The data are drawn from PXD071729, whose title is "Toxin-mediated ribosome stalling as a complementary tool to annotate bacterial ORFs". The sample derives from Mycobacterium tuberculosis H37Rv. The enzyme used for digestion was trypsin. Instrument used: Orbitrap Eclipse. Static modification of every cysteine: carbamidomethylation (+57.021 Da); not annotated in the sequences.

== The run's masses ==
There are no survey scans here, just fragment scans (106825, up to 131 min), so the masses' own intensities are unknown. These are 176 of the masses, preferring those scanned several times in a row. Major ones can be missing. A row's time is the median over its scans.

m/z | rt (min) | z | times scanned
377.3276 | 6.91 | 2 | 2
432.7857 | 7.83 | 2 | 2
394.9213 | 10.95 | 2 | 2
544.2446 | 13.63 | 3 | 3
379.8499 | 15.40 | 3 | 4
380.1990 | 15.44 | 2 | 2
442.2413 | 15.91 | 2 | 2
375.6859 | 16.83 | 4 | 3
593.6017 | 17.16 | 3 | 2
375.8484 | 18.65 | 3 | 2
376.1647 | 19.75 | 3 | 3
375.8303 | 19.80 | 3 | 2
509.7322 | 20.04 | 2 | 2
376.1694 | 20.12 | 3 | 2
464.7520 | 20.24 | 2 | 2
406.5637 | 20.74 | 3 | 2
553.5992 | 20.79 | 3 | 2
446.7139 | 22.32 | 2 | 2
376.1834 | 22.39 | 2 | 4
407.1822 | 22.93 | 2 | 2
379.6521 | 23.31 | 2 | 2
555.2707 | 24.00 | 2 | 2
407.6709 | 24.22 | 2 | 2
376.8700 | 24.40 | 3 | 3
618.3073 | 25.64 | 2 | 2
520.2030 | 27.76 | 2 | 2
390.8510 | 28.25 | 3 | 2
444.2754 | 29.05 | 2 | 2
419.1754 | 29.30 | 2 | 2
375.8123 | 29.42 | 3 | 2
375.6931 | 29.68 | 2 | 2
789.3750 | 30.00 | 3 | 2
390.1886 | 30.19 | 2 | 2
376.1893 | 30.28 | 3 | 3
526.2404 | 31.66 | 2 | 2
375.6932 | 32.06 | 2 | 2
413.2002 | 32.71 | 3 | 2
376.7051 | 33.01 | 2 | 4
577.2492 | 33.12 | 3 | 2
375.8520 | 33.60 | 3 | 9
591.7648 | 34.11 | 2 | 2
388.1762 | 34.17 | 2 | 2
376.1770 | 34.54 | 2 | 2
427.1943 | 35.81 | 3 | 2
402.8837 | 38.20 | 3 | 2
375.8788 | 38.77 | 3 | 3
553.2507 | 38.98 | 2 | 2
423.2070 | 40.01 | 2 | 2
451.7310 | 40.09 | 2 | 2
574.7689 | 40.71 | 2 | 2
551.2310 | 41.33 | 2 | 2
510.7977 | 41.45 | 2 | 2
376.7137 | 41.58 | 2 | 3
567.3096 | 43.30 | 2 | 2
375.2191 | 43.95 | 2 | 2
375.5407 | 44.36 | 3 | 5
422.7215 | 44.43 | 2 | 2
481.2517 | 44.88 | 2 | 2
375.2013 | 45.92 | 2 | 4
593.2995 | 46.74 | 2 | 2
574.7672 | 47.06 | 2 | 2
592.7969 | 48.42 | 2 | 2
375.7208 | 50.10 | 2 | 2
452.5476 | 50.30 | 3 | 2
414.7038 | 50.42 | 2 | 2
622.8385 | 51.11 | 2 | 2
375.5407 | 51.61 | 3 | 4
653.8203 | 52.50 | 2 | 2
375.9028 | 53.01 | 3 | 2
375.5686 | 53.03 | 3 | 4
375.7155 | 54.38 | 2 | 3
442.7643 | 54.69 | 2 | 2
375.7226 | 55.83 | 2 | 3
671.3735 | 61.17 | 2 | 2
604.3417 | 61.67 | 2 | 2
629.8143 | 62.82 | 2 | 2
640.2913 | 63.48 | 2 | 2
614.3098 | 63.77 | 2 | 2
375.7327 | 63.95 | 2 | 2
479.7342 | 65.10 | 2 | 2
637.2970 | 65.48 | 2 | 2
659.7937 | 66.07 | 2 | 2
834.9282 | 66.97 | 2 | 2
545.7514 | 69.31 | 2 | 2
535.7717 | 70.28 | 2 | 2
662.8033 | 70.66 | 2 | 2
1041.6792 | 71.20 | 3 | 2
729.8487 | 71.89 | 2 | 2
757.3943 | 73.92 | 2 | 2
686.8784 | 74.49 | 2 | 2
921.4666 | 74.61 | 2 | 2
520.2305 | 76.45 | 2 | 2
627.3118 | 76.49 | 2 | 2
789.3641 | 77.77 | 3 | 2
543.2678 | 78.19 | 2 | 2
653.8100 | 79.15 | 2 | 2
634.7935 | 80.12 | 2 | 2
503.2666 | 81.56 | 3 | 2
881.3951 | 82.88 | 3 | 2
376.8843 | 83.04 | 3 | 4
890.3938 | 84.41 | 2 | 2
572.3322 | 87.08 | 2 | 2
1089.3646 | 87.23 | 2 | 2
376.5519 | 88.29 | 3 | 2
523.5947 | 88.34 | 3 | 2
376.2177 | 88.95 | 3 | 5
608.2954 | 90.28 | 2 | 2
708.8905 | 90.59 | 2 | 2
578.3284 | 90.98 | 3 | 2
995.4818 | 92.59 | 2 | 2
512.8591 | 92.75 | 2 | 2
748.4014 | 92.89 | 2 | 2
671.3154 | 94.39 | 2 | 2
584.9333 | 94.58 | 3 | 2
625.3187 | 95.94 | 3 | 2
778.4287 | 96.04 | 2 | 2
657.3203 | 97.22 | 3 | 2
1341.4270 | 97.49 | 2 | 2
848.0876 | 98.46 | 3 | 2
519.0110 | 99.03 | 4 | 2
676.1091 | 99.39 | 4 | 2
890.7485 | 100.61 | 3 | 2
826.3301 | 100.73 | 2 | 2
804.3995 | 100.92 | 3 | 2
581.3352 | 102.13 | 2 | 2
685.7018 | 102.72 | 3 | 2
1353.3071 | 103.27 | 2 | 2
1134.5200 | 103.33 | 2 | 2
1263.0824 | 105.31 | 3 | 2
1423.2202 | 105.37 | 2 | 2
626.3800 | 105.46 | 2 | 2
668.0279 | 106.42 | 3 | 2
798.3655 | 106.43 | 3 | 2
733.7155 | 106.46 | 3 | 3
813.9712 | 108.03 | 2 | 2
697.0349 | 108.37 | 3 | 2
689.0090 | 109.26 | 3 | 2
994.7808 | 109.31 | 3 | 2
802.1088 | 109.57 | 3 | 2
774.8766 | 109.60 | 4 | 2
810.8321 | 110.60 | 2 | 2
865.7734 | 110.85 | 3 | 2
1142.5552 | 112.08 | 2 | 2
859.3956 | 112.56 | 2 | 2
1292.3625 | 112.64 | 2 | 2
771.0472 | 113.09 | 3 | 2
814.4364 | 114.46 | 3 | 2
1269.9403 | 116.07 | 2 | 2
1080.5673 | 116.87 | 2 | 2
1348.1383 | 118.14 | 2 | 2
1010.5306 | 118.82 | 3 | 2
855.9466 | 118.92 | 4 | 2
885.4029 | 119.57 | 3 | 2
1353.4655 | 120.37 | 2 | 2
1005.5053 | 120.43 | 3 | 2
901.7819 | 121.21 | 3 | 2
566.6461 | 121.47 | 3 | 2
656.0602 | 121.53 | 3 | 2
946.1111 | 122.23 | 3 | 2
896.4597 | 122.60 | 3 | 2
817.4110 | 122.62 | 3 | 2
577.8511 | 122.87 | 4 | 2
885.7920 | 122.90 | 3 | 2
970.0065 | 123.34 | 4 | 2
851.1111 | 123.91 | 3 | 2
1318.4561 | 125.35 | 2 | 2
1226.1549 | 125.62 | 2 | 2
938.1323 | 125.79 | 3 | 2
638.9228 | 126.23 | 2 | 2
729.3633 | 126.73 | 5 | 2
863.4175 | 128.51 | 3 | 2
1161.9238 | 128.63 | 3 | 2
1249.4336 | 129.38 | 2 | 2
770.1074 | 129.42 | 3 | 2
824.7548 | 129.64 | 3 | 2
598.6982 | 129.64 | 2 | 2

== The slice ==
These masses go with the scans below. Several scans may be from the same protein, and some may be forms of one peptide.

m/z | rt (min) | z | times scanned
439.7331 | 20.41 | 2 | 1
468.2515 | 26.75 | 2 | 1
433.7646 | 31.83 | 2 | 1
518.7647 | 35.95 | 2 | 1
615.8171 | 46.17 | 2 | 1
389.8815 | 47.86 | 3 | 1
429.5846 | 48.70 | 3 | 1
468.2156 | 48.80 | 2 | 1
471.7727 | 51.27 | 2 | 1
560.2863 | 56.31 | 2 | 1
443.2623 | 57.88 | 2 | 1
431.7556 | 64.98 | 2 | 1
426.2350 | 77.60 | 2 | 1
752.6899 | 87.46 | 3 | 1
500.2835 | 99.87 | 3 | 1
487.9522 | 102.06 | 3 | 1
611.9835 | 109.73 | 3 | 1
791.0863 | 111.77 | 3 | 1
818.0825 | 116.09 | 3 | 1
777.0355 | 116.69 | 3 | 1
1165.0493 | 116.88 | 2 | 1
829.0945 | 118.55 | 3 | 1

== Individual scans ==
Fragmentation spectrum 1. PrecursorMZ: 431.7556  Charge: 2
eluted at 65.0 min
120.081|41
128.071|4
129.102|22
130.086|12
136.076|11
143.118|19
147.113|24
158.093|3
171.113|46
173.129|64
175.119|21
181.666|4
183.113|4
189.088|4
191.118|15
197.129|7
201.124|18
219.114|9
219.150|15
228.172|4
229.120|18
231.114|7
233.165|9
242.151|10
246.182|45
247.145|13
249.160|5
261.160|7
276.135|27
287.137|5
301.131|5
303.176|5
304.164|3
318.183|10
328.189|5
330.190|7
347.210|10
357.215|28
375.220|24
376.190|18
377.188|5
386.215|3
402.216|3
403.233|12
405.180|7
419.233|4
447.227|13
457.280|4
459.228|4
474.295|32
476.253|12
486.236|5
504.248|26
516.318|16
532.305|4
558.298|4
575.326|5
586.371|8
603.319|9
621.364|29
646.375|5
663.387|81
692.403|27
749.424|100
First choice: LGAFVEVK
Confidence in the match: 99%
Close rivals: none in contention
Assigned peaks: 120.081 imm(F), 129.102 y1-H2O, 130.086 y1-NH3, 143.118 a2, 147.113 y1, 171.113 b2, 191.118 internal AF-CO, 201.124 internal VE-CO, 219.114 internal AF, 219.150 internal FV-CO, 228.172 y2-H2O, 229.120 internal VE, 242.151 b3, 246.182 y2, 247.145 internal FV, 276.135 internal GAF, 318.183 internal AFV, 328.189 internal VEV, 357.215 y3-H2O, 375.220 y3, 376.190 internal FVE, 447.227 internal AFVE, 474.295 y4, 621.364 y5, 692.403 y6, 749.424 y7

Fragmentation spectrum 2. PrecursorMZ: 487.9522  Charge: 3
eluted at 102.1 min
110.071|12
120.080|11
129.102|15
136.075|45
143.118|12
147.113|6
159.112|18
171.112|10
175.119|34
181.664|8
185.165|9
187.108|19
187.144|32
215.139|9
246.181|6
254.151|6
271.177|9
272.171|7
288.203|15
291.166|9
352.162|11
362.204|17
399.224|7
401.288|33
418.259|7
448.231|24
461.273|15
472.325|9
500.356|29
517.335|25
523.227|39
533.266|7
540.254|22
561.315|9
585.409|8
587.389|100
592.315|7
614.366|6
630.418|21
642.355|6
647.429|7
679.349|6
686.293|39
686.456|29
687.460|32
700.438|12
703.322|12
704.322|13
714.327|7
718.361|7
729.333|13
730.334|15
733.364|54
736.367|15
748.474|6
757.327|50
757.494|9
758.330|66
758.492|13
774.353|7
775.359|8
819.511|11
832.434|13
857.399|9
First choice: RYAGIGDVIVATVK
Confidence in the match: 99%
Close rivals: none in contention
Assigned peaks: 129.102 y1-H2O, 136.075 imm(Y), 147.113 y1, 246.181 y2, 448.231 b4, 517.335 y5, 561.315 b5, 630.418 y6, 733.364 b7, 832.434 b8

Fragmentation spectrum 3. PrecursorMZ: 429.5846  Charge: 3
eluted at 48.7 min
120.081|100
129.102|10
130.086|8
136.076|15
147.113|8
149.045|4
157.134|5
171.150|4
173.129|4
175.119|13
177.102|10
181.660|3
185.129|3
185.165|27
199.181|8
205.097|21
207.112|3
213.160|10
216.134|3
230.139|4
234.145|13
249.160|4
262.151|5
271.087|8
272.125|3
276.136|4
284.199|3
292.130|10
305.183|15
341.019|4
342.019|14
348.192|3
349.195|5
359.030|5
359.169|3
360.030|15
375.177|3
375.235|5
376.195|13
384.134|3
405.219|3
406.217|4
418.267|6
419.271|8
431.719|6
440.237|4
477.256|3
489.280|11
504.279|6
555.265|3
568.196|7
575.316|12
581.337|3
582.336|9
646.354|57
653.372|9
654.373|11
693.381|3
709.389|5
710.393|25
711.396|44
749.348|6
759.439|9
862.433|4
First choice: LIVVLGHDHQR
Confidence in the match: 90%
Close rivals: none in contention
Assigned peaks: 175.119 y1, 199.181 a2, 375.177 y6^2, 431.719 y7^2, 440.237 y3, 555.265 y4, 749.348 y6, 862.433 y7
Probably co-isolated: FGAYIASK (2+), giving 147.113 y1, 205.097 b2, 234.145 y2, 276.136 b3, 305.183 y3, 418.267 y4, 709.389 y7

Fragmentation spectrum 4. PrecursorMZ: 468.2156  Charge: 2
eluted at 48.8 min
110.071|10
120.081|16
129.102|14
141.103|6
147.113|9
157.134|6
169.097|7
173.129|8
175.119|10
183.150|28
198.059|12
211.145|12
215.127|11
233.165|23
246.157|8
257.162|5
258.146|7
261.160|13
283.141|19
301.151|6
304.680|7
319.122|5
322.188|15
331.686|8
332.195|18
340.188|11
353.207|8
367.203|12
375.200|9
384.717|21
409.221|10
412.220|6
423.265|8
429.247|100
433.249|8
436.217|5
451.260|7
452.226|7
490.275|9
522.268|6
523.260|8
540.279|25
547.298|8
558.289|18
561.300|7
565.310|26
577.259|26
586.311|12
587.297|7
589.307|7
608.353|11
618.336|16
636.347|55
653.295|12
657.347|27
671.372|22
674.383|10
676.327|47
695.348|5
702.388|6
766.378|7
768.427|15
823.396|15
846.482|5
First choice: M[Oxidation]MAGPAWR
Confidence in the match: 65%
Close rivals: MM[Oxidation]AGPAWR (prob. 25%)
Too few site-determining ions to place the modification firmly.
Assigned peaks for the first candidate: 175.119 y1, 436.217 precursor-CH4SO^2, 586.311 y5, 657.347 y6
Probably co-isolated: ALHSVGAPLEPGQK (3+), giving 147.113 y1, 322.188 b3, 332.195 y3, 409.221 b4, 429.247 y4, 558.289 y5, 565.310 b6, 636.347 b7, 671.372 y6, 768.427 y7, 846.482 b9

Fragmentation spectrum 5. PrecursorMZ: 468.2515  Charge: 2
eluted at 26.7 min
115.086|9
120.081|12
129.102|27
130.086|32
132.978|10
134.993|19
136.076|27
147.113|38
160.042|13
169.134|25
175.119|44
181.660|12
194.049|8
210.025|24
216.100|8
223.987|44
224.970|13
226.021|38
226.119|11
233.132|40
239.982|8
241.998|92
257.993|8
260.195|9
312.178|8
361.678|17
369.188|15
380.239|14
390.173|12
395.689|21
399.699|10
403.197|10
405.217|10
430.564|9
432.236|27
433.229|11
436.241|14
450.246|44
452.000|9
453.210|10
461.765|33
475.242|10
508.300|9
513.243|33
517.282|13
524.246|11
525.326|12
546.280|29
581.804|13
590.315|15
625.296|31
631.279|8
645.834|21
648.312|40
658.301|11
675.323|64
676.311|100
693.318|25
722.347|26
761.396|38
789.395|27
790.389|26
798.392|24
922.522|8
First choice: RPDGSYIK
Confidence in the match: 98%
Close rivals: none in contention
Assigned peaks: 129.102 y1-H2O, 130.086 y1-NH3, 136.076 imm(Y), 147.113 y1, 260.195 y2, 369.188 b3, 513.243 b5, 648.312 a6, 658.301 b6-H2O, 676.311 b6, 761.396 y7-H2O, 789.395 b7
Probably co-isolated: M[Oxidation]IEAYHR (2+), giving 175.119 y1, 312.178 y2, 390.173 b3, 475.242 y3, 546.280 y4, 675.323 y5

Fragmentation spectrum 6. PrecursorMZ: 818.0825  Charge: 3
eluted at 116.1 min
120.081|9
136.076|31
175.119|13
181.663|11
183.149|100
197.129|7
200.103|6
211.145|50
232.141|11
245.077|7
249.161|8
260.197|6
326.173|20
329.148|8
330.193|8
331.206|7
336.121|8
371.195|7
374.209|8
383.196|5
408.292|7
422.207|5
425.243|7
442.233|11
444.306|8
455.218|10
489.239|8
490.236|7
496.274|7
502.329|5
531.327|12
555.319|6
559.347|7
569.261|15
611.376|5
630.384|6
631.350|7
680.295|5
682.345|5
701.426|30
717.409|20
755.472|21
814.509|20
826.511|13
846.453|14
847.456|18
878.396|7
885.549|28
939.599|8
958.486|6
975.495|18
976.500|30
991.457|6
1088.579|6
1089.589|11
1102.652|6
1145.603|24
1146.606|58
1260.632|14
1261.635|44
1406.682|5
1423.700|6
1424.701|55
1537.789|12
First choice: LGYQESAELCAQYLAPVLDAIK
Confidence in the match: 70%
Close rivals: LGYQESAELCAQYLAPVLDALK (prob. 15%)
Mass alone cannot separate the I and L versions.
Assigned peaks for the first candidate: 136.076 imm(Y), 260.197 y2, 559.347 y5, 755.472 y7, 826.511 y8, 878.396 b8, 939.599 y9, 1102.652 y10
Probably co-isolated: GGNPLFQSHM[Oxidation]WDGSAVPIDENLAIAQELLK (4+), giving 502.329 y4, 630.384 y5, 701.426 y6, 814.509 y7, 885.549 y8

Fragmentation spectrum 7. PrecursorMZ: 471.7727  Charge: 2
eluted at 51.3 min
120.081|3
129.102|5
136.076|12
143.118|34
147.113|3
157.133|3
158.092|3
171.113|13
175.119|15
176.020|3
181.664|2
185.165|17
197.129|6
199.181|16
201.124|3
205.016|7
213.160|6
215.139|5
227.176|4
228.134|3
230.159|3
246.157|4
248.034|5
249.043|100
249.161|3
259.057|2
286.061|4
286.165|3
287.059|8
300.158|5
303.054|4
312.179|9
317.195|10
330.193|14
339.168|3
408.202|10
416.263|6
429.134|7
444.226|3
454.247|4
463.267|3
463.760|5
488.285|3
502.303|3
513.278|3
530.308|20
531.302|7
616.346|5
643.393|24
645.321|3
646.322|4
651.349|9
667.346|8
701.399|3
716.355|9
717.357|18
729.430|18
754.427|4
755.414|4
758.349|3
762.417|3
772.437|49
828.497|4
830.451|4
First choice: AVELNVAAR
Confidence in the match: 99%
Close rivals: none in contention
Assigned peaks: 143.118 a2, 158.092 y1-NH3, 171.113 b2, 175.119 y1, 246.157 y2, 300.158 b3, 317.195 y3, 416.263 y4, 513.278 y5-NH3, 530.308 y5, 643.393 y6, 754.427 y7-H2O, 755.414 y7-NH3, 772.437 y7
Probably co-isolated: IVINNQLK (2+), giving 147.113 y1, 213.160 b2, 502.303 y4, 616.346 y5, 729.430 y6, 828.497 y7

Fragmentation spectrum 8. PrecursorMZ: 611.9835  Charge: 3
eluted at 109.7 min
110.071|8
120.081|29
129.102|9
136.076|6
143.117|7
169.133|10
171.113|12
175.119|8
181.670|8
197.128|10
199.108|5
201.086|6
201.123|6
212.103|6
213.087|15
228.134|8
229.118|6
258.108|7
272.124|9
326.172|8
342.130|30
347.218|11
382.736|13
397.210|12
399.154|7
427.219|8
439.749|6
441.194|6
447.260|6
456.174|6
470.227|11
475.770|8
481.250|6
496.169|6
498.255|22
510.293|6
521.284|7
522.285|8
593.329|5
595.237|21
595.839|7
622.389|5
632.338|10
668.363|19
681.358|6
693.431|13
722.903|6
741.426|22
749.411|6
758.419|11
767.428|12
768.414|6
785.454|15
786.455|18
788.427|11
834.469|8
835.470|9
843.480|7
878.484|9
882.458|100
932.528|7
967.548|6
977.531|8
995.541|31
First choice: IAGPCGMVIFGVTGDLAR
Confidence in the match: 60%
Close rivals: none in contention
Assigned peaks: 120.081 imm(F), 175.119 y1, 632.338 y6, 668.363 y13^2, 788.427 y8

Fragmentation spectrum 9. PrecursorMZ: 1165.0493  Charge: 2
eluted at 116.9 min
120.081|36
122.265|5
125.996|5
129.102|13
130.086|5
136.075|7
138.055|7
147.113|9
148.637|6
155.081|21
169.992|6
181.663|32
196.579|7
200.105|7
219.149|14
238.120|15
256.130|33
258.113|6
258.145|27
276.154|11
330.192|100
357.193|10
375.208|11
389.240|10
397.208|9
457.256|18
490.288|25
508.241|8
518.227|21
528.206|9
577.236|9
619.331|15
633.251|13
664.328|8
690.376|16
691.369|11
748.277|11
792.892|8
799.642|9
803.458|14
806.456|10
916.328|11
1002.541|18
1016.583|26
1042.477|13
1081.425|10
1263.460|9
First choice: FVPGTFDDDDAFAQLAETLEK
Confidence in the match: 90%
Close rivals: none in contention
Assigned peaks: 120.081 imm(F), 129.102 y1-H2O, 130.086 y1-NH3, 147.113 y1, 219.149 a2, 238.120 internal PGT-H2O, 256.130 internal PGT, 258.145 y2-H2O, 276.154 y2, 389.240 y3, 490.288 y4, 518.227 internal PGTFD, 619.331 y5, 633.251 internal PGTFDD, 690.376 y6, 803.458 y7, 1002.541 y9

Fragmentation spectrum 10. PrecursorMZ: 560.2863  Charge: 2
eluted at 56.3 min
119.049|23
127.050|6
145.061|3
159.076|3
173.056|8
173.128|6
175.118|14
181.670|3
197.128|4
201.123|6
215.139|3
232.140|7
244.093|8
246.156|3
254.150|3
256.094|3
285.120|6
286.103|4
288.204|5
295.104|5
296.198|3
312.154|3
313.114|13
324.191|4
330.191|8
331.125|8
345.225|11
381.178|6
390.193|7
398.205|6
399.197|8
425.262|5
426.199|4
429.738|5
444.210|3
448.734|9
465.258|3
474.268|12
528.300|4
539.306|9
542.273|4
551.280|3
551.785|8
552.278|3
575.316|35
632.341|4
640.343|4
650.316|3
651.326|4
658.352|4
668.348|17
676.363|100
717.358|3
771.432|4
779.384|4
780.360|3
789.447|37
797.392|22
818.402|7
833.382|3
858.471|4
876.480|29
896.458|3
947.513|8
First choice: GDASLTTELGR
Confidence in the match: 99%
Close rivals: none in contention
Assigned peaks: 145.061 a2, 159.076 internal AS, 173.056 b2, 173.128 internal SL-CO, 175.118 y1, 197.128 internal LT-H2O, 201.123 internal SL, 215.139 internal LT, 232.140 y2, 244.093 b3, 313.114 b4-H2O, 331.125 b4, 345.225 y3, 426.199 b5-H2O, 429.738 y8-H2O^2, 444.210 b5, 465.258 y9-H2O^2, 474.268 y4, 551.280 precursor-H2O^2, 575.316 y5, 658.352 y6-H2O, 676.363 y6, 771.432 y7-H2O, 789.447 y7, 858.471 y8-H2O, 876.480 y8, 947.513 y9

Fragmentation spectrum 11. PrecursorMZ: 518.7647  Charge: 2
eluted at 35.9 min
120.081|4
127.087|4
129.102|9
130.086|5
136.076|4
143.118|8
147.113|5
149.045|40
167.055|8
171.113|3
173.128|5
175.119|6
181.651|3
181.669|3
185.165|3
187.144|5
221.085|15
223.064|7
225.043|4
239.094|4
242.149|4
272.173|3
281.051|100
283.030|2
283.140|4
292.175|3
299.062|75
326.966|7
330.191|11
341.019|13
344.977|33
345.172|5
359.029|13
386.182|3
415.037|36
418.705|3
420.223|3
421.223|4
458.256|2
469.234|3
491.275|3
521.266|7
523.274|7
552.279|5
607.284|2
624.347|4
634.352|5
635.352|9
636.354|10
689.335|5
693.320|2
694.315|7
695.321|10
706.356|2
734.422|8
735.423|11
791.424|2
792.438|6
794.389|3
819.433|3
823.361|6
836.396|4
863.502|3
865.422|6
First choice: VTFHYQNK
Confidence in the match: 90%
Close rivals: none in contention
Assigned peaks: 120.081 imm(F), 129.102 y1-H2O, 130.086 y1-NH3, 136.076 imm(Y), 147.113 y1, 173.128 a2, 345.172 y5^2, 418.705 y6^2, 469.234 y7^2, 552.279 y4, 689.335 y5, 836.396 y6

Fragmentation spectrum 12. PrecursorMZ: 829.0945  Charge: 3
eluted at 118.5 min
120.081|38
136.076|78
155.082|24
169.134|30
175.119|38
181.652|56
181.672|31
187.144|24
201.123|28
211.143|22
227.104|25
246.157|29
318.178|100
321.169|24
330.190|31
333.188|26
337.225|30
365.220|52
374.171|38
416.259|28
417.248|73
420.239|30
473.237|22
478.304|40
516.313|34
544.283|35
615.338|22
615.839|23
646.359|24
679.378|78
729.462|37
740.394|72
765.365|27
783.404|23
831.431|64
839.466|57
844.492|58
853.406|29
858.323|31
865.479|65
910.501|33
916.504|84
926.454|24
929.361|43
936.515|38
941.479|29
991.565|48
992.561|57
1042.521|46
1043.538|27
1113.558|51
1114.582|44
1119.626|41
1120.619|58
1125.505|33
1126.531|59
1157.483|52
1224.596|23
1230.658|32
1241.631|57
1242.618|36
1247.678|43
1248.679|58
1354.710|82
First choice: LTHSDADLSNAIQQFDSLLAVAR
Confidence in the match: 90%
Close rivals: none in contention
Assigned peaks: 120.081 imm(F), 175.119 y1, 187.144 a2, 246.157 y2, 416.259 y4, 615.338 y11-H2O^2, 615.839 y11-NH3^2, 729.462 y7, 844.492 y8, 853.406 b8, 991.565 y9, 992.561 y9 isotope, 1119.626 y10, 1125.505 b11, 1230.658 y11-NH3, 1247.678 y11, 1248.679 y11 isotope

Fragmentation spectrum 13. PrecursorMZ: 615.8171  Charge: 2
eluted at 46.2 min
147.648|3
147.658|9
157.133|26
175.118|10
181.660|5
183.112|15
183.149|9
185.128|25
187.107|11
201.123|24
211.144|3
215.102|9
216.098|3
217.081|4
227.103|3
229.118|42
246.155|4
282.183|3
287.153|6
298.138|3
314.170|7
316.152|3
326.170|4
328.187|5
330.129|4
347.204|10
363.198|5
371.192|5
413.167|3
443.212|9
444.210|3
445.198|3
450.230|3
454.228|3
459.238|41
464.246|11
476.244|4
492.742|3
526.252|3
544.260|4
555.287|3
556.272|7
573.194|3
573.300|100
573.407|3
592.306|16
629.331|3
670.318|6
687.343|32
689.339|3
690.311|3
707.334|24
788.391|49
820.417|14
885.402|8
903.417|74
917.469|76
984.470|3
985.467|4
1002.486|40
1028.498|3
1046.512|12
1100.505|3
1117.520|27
First choice: LAEPLDQTTSR
Confidence in the match: 90%
Close rivals: none in contention
Assigned peaks: 157.133 a2, 175.118 y1, 185.128 b2, 298.138 internal AEP, 314.170 b3, 326.170 internal PLD, 363.198 y3, 450.230 y8-H2O^2, 454.228 internal PLDQ, 459.238 y8^2, 464.246 y4, 592.306 y5, 690.311 y6-NH3, 707.334 y6, 820.417 y7, 917.469 y8, 1028.498 y9-H2O, 1046.512 y9
Probably co-isolated: LDVDTNPETAR (2+), giving 229.118 b2, 246.155 y2, 328.187 b3, 347.204 y3, 443.212 b4, 476.244 y4, 544.260 b5, 573.300 y5, 687.343 y6, 788.391 y7, 903.417 y8, 1002.486 y9, 1117.520 y10

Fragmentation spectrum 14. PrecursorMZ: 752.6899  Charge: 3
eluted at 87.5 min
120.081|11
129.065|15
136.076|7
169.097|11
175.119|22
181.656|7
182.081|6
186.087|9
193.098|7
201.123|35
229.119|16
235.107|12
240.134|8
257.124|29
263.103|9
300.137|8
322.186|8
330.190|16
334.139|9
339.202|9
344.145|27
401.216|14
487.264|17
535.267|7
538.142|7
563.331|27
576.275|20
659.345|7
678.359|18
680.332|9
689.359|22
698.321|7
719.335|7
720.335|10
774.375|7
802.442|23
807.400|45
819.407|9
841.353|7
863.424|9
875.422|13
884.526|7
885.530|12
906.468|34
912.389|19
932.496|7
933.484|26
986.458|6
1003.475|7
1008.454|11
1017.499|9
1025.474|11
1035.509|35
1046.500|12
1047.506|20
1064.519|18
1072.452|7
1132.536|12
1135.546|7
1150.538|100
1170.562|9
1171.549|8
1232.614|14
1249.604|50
First choice: TQDHEVMAIVEQTDATPSQR
Confidence in the match: 90%
Close rivals: none in contention
Assigned peaks: 175.119 y1, 487.264 y4, 659.345 y6, 774.375 y7, 841.353 b7, 875.422 y8, 912.389 b8, 986.458 y9-NH3, 1003.475 y9, 1008.454 b9-NH3, 1025.474 b9
Probably co-isolated: AGQVDEVEDQLFR (2+), giving 129.065 b2, 257.124 b3, 322.186 y2, 563.331 y4, 678.359 y5, 807.400 y6, 906.468 y7, 1035.509 y8, 1150.538 y9, 1249.604 y10

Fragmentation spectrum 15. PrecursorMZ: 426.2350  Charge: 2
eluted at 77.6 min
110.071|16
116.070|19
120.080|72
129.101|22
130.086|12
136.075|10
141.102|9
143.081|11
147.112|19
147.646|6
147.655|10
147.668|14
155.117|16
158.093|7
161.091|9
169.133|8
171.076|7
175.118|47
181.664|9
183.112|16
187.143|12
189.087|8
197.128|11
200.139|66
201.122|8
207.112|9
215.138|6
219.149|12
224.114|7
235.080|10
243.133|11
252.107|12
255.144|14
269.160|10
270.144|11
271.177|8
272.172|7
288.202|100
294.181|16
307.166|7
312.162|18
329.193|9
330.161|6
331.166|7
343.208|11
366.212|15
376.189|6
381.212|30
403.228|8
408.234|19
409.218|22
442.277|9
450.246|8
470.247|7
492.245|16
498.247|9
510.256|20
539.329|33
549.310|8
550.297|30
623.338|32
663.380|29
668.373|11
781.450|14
First choice: STIFDIR
Confidence in the match: 99%
Close rivals: none in contention
Assigned peaks: 120.080 imm(F), 158.093 y1-NH3, 161.091 a2, 171.076 b2-H2O, 175.118 y1, 189.087 b2, 271.177 y2-NH3, 288.202 y2, 403.228 y3, 550.297 y4, 663.380 y5
Probably co-isolated: FVNHIEPVAPR (3+), giving 272.172 y2, 343.208 y3, 442.277 y4, 498.247 b4, 539.329 y5, 668.373 y6, 781.450 y7

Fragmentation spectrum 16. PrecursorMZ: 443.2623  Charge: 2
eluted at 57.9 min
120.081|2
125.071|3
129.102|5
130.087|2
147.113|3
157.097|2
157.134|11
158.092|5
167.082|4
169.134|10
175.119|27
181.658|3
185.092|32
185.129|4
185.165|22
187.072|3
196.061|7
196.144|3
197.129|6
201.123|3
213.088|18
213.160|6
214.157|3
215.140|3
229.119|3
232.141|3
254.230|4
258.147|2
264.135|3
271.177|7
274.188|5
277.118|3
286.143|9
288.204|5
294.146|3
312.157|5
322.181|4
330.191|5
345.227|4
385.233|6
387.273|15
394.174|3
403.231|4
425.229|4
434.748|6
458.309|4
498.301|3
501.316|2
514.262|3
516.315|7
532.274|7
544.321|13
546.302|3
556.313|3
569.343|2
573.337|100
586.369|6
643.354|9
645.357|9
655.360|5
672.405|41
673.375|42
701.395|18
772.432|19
First choice: LADQLGLR
Confidence in the match: 99%
Close rivals: none in contention
Assigned peaks: 157.134 a2, 158.092 y1-NH3, 175.119 y1, 185.129 b2, 271.177 y2-NH3, 288.204 y2, 345.227 y3, 434.748 precursor-NH3^2, 458.309 y4, 569.343 y5-NH3, 586.369 y5, 701.395 y6, 772.432 y7
Probably co-isolated: DPVGEVLR (2+), giving 213.088 b2, 312.157 b3, 387.273 y3, 516.315 y4, 573.337 y5, 672.405 y6

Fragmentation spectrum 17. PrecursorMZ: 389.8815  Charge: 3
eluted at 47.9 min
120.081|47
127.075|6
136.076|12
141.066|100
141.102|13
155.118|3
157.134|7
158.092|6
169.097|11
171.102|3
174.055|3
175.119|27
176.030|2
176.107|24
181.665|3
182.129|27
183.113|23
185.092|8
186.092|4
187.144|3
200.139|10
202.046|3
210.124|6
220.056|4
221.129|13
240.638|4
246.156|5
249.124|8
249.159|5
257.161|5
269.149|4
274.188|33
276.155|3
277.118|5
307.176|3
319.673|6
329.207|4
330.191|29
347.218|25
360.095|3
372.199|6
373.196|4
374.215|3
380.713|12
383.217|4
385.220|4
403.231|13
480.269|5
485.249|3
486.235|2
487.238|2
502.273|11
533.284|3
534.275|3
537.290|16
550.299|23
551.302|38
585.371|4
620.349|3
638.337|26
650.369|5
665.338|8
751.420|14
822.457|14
First choice: FTPALTGPHAR
Confidence in the match: 99%
Close rivals: none in contention
Assigned peaks: 120.081 imm(F), 158.092 y1-NH3, 175.119 y1, 221.129 a2, 240.638 y4^2, 246.156 y2, 249.124 b2, 269.149 y5^2, 307.176 y9^3, 319.673 y6^2, 383.217 y3, 480.269 y4, 502.273 y10-NH3^2, 537.290 y5, 638.337 y6, 751.420 y7, 822.457 y8

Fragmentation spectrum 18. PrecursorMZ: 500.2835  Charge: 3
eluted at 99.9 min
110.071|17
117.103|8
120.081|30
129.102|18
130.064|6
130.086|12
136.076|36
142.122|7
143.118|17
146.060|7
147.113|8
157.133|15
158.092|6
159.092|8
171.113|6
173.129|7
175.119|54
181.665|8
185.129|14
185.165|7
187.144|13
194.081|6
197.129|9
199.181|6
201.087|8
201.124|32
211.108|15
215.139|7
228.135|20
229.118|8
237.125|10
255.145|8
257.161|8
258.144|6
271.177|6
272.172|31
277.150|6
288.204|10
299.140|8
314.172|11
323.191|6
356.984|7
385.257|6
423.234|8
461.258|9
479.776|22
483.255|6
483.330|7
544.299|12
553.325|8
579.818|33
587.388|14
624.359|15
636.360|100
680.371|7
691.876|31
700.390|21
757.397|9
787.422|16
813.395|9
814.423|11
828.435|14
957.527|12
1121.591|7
First choice: VQLAELASELNRR
Confidence in the match: 99%
Close rivals: none in contention
Assigned peaks: 158.092 y1-NH3, 175.119 y1, 211.108 b2-NH3, 228.135 b2, 314.172 internal LAE, 423.234 y7^2, 479.776 y8^2, 544.299 y9^2, 579.818 y10^2, 636.360 y11^2, 691.876 y12-NH3^2, 700.390 y12^2, 757.397 y6-NH3, 828.435 y7-NH3

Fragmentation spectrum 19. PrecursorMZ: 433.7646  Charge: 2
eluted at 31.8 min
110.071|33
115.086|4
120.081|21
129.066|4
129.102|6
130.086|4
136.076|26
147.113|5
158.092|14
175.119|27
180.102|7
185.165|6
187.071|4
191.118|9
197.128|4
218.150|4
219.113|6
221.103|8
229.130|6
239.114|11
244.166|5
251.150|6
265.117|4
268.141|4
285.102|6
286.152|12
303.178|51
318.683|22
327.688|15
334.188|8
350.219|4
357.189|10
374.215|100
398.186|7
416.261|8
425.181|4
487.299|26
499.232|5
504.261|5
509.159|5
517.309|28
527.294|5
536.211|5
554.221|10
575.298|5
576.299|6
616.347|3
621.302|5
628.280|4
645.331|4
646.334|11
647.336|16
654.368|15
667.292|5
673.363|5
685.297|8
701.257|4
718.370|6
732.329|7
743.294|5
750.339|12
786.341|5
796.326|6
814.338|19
First choice: VLHTLAGR
Confidence in the match: 98%
Close rivals: none in contention
Assigned peaks: 110.071 imm(H), 158.092 y1-NH3, 175.119 y1, 185.165 a2, 286.152 y3-NH3, 303.178 y3, 318.683 y6-H2O^2, 327.688 y6^2, 350.219 b3, 416.261 y4, 517.309 y5, 654.368 y6
Probably co-isolated: LM[Oxidation]HTEGEIAGAR (3+), giving 374.215 y4, 398.186 b3, 487.299 y5, 499.232 b4, 628.280 b5, 673.363 y7, 685.297 b6, 814.338 b7

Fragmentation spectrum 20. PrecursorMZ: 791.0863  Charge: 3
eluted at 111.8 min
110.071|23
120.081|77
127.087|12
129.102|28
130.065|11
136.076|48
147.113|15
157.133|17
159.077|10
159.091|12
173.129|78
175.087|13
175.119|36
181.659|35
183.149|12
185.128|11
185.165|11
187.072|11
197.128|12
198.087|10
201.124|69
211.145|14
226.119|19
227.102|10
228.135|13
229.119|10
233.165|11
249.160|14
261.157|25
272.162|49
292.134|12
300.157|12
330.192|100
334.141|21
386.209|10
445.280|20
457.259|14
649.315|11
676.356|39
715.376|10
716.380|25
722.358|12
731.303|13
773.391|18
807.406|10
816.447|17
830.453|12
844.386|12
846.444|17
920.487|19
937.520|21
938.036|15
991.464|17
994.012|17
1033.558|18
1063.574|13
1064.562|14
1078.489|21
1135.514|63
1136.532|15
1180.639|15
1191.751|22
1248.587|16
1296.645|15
First choice: SLALFVNALHQDDQQFVALNK
Confidence in the match: 90%
Close rivals: none in contention
Assigned peaks: 110.071 imm(H), 120.081 imm(F), 129.102 y1-H2O, 147.113 y1, 173.129 a2, 201.124 b2, 261.157 y2, 272.162 b3, 445.280 y4, 920.487 y16^2, 994.012 y17^2

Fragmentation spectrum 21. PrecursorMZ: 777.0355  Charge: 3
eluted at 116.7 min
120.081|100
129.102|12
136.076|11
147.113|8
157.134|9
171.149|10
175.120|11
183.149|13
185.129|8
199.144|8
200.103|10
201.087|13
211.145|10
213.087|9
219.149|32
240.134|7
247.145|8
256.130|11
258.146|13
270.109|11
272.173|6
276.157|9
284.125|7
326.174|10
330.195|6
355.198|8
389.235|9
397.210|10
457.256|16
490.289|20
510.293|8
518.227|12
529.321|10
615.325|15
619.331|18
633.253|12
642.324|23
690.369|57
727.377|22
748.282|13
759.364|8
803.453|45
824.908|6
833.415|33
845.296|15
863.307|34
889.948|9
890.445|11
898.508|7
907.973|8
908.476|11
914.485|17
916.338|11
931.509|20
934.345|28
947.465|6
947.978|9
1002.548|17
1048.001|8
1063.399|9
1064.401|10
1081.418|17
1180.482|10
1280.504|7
Same neutral mass as scan 9, at another charge and at about the same time. The peaks in common include that scan's y1, y2, y3, y4, y5, y6, y7 and y9.
First choice: FVPGTFDDDDAFAQLAETLEK
Confidence in the match: 99%
Close rivals: none in contention
Assigned peaks: 120.081 imm(F), 129.102 y1-H2O, 147.113 y1, 157.134 internal LA-CO, 185.129 internal LA, 200.103 internal AQ, 201.087 internal AE, 219.149 a2, 247.145 b2, 256.130 internal PGT, 258.146 y2-H2O, 276.157 y2, 355.198 internal VPGT, 389.235 y3, 457.256 y8-H2O^2, 490.289 y4, 518.227 internal PGTFD, 619.331 y5, 633.253 internal PGTFDD, 690.369 y6, 803.453 y7, 914.485 y8-NH3, 931.509 y8, 1002.548 y9, 1180.482 b11

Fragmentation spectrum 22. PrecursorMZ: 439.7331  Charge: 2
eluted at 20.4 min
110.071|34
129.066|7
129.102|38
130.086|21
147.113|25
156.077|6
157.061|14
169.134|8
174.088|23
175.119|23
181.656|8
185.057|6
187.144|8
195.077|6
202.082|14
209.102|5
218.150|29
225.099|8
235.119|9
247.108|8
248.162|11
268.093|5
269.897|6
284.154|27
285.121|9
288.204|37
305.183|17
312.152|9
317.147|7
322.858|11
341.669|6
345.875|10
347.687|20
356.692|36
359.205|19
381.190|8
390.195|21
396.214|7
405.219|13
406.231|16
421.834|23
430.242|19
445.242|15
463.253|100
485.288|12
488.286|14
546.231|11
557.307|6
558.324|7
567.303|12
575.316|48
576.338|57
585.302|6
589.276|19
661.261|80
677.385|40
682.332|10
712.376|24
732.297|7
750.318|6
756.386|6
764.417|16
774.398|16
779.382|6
First choice: NSTIGTGTK
Confidence in the match: 99%
Close rivals: none in contention
Assigned peaks: 129.102 y1-H2O, 130.086 y1-NH3, 147.113 y1, 174.088 a2, 185.057 b2-NH3, 202.082 b2, 248.162 y2, 285.121 b3-H2O, 305.183 y3, 317.147 internal GTGT, 406.231 y4, 445.242 y5-H2O, 463.253 y5, 558.324 y6-H2O, 576.338 y6, 677.385 y7, 764.417 y8

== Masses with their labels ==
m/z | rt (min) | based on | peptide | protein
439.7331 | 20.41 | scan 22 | NSTIGTGTK | glmU
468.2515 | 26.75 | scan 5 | RPDGSYIK | rplN
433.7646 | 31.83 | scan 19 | VLHTLAGR | glmU
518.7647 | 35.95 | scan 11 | VTFHYQNK | mce1D
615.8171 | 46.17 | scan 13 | LAEPLDQTTSR | zwf2
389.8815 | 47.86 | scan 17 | FTPALTGPHAR | csoR
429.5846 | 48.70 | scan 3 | LIVVLGHDHQR | glmU
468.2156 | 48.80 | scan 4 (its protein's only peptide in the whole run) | M[Oxidation]MAGPAWR (site uncertain) | nadB (rests on one peptide)
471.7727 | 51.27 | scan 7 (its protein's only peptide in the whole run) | AVELNVAAR | rsbW (rests on one peptide)
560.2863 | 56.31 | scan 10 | GDASLTTELGR | Rv1106c
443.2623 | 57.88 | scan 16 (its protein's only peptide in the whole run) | LADQLGLR | Possible transferase (O69696) (rests on one peptide)
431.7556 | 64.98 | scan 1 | LGAFVEVK | glmU
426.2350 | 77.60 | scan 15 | STIFDIR | mce1D
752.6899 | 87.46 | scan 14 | TQDHEVMAIVEQTDATPSQR | glmU
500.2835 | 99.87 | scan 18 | VQLAELASELNRR | glmU
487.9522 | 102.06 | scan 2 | RYAGIGDVIVATVK | rplN
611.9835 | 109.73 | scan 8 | IAGPCGMVIFGVTGDLAR (uncertain) | zwf2, if the peptide is right
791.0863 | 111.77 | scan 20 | SLALFVNALHQDDQQFVALNK | mce1D
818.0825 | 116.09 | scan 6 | LGYQESAELCAQYLAPVLDAIK (I or L uncertain) | mce1D
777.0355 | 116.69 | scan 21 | FVPGTFDDDDAFAQLAETLEK | zwf2
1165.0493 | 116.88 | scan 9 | FVPGTFDDDDAFAQLAETLEK | zwf2
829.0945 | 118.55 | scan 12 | LTHSDADLSNAIQQFDSLLAVAR | mce1D

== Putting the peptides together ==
- Scans 1, 3, 14, 18, 19 and 22: 6 peptides of Bifunctional protein GlmU (glmU, P9WMN3). These scans cover residues 27-34, 52-62, 156-175, 242-254 and 355-371 of its 495 residues.
- Scans 2 and 5: 2 peptides of Large ribosomal subunit protein uL14 (rplN, P9WHD9). These scans cover residues 31-44 and 71-78 of its 122 residues.
- Scans 6, 11, 12, 15 and 20: 5 peptides of Mce-family protein Mce1D (mce1D, O07416). These scans cover residues 2-8, 87-94, 215-235, 244-266 and 350-371 of its 530 residues.
- Scans 9, 13 and 21: 2 peptides of Glucose-6-phosphate 1-dehydrogenase 2 (zwf2, P9WN73). These scans cover residues 107-127 and 302-312 of its 514 residues. Scan 8 may belong here too.